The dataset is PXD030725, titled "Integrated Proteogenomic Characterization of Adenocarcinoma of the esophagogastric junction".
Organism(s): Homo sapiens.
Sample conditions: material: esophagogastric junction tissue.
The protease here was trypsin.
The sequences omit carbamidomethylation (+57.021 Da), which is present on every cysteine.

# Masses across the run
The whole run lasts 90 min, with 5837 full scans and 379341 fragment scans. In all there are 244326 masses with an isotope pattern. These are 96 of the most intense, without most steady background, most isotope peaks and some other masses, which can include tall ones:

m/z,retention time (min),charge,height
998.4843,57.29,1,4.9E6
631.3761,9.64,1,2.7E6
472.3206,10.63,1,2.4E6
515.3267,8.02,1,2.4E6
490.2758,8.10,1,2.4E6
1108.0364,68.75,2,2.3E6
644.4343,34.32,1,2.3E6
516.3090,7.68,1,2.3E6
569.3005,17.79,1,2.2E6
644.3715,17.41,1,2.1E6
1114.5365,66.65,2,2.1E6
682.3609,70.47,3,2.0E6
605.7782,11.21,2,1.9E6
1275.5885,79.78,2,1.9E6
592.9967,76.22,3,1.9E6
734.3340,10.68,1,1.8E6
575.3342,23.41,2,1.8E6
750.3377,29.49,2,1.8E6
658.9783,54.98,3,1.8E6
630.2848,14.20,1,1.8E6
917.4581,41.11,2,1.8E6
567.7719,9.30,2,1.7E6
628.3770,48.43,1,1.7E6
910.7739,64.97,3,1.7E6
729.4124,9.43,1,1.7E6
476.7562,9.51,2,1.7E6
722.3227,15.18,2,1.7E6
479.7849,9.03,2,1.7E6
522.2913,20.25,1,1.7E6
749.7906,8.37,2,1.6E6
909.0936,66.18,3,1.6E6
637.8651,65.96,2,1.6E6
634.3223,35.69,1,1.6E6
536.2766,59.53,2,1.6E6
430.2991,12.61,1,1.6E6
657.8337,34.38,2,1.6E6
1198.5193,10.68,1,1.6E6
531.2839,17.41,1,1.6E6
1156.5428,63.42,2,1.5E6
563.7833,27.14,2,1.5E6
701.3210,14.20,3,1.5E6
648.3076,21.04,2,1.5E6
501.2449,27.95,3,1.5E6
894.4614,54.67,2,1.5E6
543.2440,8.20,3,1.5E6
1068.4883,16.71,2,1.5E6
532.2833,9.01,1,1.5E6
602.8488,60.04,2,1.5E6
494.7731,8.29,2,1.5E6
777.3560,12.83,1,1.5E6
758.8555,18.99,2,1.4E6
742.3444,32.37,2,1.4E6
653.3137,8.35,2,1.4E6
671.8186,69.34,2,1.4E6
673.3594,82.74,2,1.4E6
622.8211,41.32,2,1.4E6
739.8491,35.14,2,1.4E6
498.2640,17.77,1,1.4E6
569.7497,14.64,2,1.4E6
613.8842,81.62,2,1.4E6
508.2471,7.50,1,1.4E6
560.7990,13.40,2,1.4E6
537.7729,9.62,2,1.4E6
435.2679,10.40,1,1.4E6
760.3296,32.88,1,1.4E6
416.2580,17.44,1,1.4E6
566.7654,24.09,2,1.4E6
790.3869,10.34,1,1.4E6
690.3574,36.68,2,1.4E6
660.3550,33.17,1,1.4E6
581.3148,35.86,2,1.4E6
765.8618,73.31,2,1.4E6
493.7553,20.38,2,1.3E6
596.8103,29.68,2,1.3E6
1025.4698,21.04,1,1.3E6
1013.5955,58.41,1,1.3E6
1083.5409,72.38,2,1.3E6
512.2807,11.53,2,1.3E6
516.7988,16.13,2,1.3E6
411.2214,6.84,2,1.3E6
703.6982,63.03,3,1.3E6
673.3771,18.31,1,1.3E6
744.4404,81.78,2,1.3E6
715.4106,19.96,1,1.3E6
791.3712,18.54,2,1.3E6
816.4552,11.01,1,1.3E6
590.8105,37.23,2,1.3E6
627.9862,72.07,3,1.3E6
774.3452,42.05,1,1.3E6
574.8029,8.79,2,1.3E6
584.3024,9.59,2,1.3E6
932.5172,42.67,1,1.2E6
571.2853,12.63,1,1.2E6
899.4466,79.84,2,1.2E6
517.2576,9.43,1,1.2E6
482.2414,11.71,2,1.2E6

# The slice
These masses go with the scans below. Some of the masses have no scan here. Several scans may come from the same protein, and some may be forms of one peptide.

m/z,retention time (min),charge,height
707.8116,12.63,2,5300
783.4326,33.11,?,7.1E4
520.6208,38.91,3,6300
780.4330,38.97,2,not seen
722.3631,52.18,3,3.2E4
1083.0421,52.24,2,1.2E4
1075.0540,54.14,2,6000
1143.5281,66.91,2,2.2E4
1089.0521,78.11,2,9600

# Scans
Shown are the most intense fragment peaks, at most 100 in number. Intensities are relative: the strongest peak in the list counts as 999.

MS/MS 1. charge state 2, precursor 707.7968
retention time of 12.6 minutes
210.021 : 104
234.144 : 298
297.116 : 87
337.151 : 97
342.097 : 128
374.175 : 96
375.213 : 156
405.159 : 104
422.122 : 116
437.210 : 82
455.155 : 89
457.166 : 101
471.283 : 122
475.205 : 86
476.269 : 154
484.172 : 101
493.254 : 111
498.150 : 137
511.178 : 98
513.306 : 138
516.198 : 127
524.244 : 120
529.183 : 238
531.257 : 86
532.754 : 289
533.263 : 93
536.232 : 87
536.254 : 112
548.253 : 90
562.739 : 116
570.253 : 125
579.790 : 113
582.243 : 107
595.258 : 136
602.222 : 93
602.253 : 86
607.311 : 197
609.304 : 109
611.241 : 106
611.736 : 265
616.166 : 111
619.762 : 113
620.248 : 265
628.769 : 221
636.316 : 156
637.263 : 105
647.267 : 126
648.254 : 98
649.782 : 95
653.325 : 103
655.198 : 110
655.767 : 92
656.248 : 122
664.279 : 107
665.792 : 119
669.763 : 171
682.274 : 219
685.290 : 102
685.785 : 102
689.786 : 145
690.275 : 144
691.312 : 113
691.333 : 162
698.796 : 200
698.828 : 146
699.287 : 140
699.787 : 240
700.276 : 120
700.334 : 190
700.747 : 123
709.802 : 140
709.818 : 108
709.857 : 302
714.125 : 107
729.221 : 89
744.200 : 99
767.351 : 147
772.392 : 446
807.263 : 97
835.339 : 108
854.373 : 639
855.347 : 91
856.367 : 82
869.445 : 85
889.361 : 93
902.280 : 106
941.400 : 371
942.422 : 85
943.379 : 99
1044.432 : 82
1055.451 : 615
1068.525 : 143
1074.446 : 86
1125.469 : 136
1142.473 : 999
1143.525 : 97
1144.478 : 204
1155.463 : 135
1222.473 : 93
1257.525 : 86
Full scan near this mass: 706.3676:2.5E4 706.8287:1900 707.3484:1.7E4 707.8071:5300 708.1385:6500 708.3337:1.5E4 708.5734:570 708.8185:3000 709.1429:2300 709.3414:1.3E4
Explained peaks: 234.144 = y2, 374.175 = MEL internal, 457.166 = b5-NH3, 476.269 = y4, 562.739 = y10-H2O++, 607.311 = y5, 619.762 = y11-H2O++, 620.248 = y11-NH3++, 628.769 = y11++, 648.254 = b7, 655.767 = y12-NH3++, 664.279 = y12++, 698.796 = parent-H2O++, 699.287 = parent-NH3++, 767.351 = y6, 854.373 = y7, 941.400 = y8, 1055.451 = y9, 1125.469 = y10-NH3, 1142.473 = y10
Leading candidate: SANSNSSCMELSK
ID confidence: 99%
From: Phosphoribosyl pyrophosphate synthase-associated protein 2 (PRPSAP2, O60256)

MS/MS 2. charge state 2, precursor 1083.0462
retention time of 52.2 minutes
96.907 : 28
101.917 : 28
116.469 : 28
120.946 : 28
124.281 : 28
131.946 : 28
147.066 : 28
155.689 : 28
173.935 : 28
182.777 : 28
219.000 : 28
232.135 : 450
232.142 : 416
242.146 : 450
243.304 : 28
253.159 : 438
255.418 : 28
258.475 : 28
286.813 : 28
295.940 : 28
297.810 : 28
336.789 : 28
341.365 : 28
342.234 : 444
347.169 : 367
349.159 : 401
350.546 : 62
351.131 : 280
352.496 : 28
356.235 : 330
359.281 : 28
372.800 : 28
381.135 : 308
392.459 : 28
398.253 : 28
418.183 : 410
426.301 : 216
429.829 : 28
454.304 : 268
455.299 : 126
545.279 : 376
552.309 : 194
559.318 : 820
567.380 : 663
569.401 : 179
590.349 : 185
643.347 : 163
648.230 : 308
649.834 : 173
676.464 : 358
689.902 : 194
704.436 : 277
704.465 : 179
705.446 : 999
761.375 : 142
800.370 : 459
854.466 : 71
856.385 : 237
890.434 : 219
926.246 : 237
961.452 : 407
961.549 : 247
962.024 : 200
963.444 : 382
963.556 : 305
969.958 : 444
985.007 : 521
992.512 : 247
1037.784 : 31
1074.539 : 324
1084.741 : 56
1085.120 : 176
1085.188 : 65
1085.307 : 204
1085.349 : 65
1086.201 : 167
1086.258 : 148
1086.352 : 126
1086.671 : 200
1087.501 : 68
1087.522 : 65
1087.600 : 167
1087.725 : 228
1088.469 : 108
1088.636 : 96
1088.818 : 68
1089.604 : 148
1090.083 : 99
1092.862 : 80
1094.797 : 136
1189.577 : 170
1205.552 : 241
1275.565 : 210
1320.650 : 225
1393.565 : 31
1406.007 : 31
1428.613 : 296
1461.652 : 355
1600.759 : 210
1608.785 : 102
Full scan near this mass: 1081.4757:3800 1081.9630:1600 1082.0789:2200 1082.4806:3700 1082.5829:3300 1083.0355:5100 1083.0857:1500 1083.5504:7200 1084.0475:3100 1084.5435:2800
Explained peaks: 232.142 = y2, 347.169 = y3, 454.304 = b5, 559.318 = y5, 567.380 = b6, 704.436 = b7, 761.375 = y7, 856.385 = y16++, 890.434 = y8, 961.452 = y9, 961.549 = b10, 1074.539 = parent-NH3++, 1089.604 = b11, 1275.565 = y12, 1461.652 = y14
Leading candidate: LGIAVIHGEAQDAESDLVDGR
ID confidence: 95%
From: Phosphoribosyl pyrophosphate synthase-associated protein 2 (PRPSAP2, O60256)

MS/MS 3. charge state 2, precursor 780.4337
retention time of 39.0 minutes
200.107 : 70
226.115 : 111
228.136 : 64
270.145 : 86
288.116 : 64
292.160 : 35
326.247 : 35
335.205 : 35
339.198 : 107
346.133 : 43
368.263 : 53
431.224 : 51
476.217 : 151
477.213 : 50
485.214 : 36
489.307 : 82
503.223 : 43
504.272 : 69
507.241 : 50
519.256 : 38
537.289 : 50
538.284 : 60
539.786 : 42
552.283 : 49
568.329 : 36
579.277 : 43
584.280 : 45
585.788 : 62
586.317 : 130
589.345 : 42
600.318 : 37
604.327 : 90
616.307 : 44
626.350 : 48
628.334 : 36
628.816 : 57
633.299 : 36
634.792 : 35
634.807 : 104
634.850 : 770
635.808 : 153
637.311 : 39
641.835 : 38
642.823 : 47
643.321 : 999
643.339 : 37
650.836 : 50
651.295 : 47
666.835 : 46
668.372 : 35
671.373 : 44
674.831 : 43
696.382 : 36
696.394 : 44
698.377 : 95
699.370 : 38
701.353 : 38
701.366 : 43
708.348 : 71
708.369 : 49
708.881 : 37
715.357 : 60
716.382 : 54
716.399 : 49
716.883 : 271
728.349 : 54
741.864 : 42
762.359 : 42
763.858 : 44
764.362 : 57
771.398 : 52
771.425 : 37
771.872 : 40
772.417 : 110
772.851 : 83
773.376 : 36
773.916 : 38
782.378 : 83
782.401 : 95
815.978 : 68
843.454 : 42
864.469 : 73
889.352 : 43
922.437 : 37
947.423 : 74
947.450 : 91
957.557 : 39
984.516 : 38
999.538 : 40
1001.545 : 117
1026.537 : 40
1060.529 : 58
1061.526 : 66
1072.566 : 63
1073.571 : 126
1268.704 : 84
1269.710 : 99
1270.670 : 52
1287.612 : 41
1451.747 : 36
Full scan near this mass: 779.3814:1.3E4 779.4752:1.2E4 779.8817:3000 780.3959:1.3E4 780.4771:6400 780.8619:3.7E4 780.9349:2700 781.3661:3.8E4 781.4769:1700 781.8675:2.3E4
Explained peaks: 292.160 = b2, 431.224 = YPVA internal, 489.307 = y4, 586.317 = y10++, 600.318 = b10++, 604.327 = y5, 626.350 = y11-NH3++, 634.850 = y11++, 641.835 = b11-H2O++, 650.836 = b11++, 696.382 = b6, 698.377 = b12-H2O++, 716.382 = y12++, 771.425 = parent-H2O++, 843.454 = b7, 864.469 = y7, 984.516 = y8-NH3, 1001.545 = y8, 1072.566 = y9, 1268.704 = y11, 1269.710 = y11 isotope
Leading candidate: KYPVAHFIDQTLK
ID confidence: 99%
From: Plasma protease C1 inhibitor (SERPING1, P05155)

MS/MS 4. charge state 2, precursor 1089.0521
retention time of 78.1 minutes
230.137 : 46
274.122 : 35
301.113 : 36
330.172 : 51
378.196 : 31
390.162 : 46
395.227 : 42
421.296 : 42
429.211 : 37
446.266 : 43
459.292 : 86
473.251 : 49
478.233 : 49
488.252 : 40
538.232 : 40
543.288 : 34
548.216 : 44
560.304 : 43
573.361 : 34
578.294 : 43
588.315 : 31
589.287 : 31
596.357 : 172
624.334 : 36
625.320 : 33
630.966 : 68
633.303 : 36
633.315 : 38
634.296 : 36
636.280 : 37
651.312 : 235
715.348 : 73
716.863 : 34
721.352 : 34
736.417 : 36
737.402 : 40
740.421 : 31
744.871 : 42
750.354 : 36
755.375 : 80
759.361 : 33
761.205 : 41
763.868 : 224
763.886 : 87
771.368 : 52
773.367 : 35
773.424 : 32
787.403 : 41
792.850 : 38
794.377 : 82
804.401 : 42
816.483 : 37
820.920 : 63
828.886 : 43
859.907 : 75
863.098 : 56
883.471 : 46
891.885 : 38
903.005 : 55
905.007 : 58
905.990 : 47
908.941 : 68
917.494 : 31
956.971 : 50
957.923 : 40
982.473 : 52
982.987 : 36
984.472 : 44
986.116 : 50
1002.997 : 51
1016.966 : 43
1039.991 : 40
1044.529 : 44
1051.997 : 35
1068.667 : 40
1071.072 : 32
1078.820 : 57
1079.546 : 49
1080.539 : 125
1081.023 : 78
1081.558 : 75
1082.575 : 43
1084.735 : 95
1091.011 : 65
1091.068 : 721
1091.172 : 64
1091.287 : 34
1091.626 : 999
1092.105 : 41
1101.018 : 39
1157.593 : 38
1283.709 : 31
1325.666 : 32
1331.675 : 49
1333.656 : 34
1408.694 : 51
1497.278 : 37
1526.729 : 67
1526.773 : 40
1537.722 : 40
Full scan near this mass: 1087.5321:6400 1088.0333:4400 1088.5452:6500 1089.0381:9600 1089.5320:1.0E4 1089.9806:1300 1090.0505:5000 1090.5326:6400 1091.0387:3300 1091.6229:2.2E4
Explained peaks: 378.196 = b3, 538.232 = b4, 633.303 = b5-H2O, 651.312 = b5, 715.348 = y11++, 755.375 = y12-NH3++, 763.886 = y12++, 956.971 = y15++, 1044.529 = b9, 1080.539 = parent-NH3++, 1157.593 = b10, 1526.773 = y12
Leading candidate: TYICLPPAQLYHWVEMR
ID confidence: 90%
From: Optic atrophy 3 protein (OPA3, Q9H6K4)

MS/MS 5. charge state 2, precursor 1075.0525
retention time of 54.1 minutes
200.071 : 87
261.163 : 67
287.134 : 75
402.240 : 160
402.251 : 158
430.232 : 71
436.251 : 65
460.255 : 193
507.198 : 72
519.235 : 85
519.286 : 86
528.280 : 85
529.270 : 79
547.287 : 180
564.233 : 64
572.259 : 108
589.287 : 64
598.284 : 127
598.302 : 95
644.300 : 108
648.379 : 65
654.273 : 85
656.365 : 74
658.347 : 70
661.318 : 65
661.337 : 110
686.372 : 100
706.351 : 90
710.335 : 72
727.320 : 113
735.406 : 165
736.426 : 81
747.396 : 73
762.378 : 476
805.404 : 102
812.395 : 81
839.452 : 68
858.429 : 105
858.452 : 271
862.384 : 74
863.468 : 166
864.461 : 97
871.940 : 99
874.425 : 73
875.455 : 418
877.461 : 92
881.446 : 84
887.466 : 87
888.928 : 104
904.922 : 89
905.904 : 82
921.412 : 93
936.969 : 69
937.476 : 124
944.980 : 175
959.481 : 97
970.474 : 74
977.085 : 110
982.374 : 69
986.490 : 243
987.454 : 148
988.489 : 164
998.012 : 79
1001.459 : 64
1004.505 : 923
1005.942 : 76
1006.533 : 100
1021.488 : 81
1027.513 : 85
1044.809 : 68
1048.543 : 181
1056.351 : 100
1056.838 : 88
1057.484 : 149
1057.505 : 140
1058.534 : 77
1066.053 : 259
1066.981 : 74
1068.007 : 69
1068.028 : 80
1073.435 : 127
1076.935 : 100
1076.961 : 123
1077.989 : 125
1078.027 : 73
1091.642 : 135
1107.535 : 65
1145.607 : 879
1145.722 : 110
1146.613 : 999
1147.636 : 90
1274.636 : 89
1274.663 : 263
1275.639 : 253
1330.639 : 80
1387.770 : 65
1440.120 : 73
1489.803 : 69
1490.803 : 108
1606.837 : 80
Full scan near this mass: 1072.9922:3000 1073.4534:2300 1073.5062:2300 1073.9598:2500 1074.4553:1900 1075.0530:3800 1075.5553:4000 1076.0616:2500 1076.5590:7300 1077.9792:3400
Explained peaks: 261.163 = b2, 287.134 = QAS internal, 402.251 = y3, 460.255 = b4, 529.270 = b5-H2O, 547.287 = b5, 644.300 = b6-NH3, 648.379 = y5, 661.337 = b6, 735.406 = y6, 762.378 = b7, 858.429 = b8-NH3, 863.468 = y7, 871.940 = y16-H2O++, 875.455 = b8, 944.980 = y17++, 986.490 = b9-H2O, 1004.505 = b9, 1048.543 = y9, 1066.053 = parent-H2O++, 1145.607 = y10, 1146.613 = y10 isotope, 1274.636 = y11
Leading candidate: FLQASNTIEPGQQSFVQVR
ID confidence: 99%
From: Endoglin (ENG, P17813)

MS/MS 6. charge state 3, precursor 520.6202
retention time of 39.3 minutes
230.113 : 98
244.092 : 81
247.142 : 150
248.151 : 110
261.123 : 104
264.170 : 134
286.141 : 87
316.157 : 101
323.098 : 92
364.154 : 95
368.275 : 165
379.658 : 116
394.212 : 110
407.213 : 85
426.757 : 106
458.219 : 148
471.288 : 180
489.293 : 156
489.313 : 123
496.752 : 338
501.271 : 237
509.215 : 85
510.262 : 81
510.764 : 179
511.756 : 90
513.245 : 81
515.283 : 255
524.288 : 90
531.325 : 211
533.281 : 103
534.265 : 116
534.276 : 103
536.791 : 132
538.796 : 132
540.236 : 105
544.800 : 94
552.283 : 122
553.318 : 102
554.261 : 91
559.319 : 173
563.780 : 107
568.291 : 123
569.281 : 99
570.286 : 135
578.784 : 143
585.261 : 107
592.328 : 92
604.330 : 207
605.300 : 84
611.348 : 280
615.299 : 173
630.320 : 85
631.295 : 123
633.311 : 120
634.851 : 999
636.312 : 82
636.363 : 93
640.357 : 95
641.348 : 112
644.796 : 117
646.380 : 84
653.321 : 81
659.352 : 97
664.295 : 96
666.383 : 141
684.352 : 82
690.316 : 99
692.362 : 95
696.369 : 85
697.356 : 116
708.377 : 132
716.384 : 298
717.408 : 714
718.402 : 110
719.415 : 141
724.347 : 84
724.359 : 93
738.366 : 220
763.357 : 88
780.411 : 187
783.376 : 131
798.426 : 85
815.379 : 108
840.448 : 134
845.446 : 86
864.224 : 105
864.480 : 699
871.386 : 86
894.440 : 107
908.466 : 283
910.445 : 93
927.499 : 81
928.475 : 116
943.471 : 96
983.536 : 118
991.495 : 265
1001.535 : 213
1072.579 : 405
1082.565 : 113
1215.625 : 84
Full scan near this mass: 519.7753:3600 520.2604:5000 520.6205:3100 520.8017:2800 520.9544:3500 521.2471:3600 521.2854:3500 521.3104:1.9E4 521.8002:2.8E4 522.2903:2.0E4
The same neutral mass as scan 3, at another charge and at about the same time. Shared peaks include that scan's b6, y5, y7, y8, y9, y11++ and y12++.
Explained peaks: 264.170 = a2, 458.219 = IDQT internal, 471.288 = y4-H2O, 501.271 = y8++, 513.245 = HFID internal, 531.325 = a5, 536.791 = y9++, 559.319 = b5, 604.330 = y5, 634.851 = y11++, 696.369 = b6, 716.384 = y12++, 717.408 = y6, 864.480 = y7, 983.536 = y8-H2O, 1001.535 = y8, 1072.579 = y9
Leading candidate: KYPVAHFIDQTLK
ID confidence: 99%
From: Plasma protease C1 inhibitor (SERPING1, P05155)

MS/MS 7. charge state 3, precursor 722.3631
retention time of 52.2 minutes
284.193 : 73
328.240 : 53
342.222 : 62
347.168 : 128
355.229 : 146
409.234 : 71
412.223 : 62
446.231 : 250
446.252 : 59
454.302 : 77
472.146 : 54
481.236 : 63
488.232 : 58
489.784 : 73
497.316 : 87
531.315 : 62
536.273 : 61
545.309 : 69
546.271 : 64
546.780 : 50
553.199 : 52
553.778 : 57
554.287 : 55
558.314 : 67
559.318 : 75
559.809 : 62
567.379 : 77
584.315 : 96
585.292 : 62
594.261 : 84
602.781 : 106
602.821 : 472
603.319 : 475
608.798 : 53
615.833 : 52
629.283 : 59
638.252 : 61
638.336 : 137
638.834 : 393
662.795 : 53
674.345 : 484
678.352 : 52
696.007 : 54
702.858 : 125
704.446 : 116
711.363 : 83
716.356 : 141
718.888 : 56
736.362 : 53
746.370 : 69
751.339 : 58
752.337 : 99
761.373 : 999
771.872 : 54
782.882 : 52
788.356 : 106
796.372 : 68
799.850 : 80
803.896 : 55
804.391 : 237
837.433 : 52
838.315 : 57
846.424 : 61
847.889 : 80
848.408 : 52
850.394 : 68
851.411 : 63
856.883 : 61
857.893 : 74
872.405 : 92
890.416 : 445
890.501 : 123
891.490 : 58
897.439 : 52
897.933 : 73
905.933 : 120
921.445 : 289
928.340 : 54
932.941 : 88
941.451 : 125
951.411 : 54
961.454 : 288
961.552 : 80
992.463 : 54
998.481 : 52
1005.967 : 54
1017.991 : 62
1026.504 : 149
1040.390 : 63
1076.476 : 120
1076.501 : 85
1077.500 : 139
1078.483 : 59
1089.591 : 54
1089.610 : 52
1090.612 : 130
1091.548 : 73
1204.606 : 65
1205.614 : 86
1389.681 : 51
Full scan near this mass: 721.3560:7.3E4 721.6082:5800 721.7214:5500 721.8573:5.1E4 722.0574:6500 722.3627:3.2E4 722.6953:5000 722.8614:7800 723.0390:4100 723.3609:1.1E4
Same neutral mass as scan 2, at another charge and at about the same time. Shared peaks include scan 2's b7, b10, b11, y3, y5, y7, y8 and y9.
Explained peaks: 284.193 = b3, 347.168 = y3, 355.229 = b4, 446.231 = y4, 454.302 = b5, 481.236 = y9++, 545.309 = b11++, 559.318 = y5, 567.379 = b6, 594.261 = y11-NH3++, 602.781 = y11++, 602.821 = b12++, 603.319 = b12++ isotope, 629.283 = y12-H2O++, 638.336 = b13++, 674.345 = y6, 702.858 = b14++, 704.446 = b7, 716.356 = parent-H2O+++, 746.370 = b15++, 761.373 = y7, 799.850 = y15++, 803.896 = b16++, 847.889 = y16-NH3++, 851.411 = b17-H2O++, 872.405 = y8-H2O, 890.416 = y8, 890.501 = b9, 905.933 = y17++, 932.941 = y18-NH3++, 941.451 = y18++, 961.454 = y9, 961.552 = b10, 1017.991 = y20-NH3++, 1026.504 = y20++, 1076.476 = y10, 1089.610 = b11
Leading candidate: LGIAVIHGEAQDAESDLVDGR
ID confidence: 99%
From: Phosphoribosyl pyrophosphate synthase-associated protein 2 (PRPSAP2, O60256)

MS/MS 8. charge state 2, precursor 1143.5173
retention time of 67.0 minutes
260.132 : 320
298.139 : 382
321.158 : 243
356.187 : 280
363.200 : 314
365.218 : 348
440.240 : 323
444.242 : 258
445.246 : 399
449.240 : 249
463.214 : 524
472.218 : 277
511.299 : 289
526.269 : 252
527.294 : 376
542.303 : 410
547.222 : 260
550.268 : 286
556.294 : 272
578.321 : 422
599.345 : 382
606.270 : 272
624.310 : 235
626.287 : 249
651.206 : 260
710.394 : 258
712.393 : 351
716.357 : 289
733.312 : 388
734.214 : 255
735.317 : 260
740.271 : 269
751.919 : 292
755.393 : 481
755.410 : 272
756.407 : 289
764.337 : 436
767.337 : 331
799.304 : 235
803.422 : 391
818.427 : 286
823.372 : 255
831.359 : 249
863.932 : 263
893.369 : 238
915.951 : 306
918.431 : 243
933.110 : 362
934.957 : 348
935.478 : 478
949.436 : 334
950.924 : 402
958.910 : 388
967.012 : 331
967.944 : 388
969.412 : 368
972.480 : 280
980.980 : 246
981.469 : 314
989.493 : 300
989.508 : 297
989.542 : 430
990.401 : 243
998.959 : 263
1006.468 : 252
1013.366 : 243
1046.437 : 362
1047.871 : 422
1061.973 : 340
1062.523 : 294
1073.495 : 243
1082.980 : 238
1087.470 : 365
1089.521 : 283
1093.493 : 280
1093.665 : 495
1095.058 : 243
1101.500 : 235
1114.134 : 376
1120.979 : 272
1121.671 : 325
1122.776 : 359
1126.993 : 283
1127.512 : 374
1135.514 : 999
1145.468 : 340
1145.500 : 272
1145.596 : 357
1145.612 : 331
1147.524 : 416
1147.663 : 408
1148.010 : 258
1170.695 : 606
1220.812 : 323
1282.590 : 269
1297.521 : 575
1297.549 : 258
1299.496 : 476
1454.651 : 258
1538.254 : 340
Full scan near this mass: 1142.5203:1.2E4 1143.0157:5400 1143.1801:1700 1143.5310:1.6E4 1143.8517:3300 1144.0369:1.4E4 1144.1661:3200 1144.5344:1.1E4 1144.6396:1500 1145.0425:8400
Explained peaks: 606.270 = y5, 624.310 = b7-H2O, 755.410 = b8, 764.337 = y7, 893.369 = y8, 958.910 = y17++, 972.480 = b10-NH3, 989.508 = b10, 1006.468 = y9, 1297.521 = y11
Leading candidate: LGQAQGSLSFCMLEASQDMGR
ID confidence: 90%
From: Endoglin (ENG, P17813)

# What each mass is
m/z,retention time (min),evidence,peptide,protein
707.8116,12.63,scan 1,SANSNSSCMELSK,PRPSAP2
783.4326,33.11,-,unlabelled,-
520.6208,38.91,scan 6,KYPVAHFIDQTLK,SERPING1
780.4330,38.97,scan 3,KYPVAHFIDQTLK,SERPING1
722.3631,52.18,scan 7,LGIAVIHGEAQDAESDLVDGR,PRPSAP2
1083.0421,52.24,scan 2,LGIAVIHGEAQDAESDLVDGR,PRPSAP2
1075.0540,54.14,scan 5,FLQASNTIEPGQQSFVQVR,ENG
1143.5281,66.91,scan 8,LGQAQGSLSFCMLEASQDMGR,ENG
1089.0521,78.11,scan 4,TYICLPPAQLYHWVEMR,OPA3

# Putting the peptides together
- Scans 1, 2 and 7: 2 peptides of Phosphoribosyl pyrophosphate synthase-associated protein 2 (PRPSAP2, O60256). These scans cover residues 24-36 and 205-225 of its 369 residues.
- Scans 5 and 8: 2 peptides of Endoglin (ENG, P17813). These scans cover residues 172-192 and 460-478 of its 658 residues.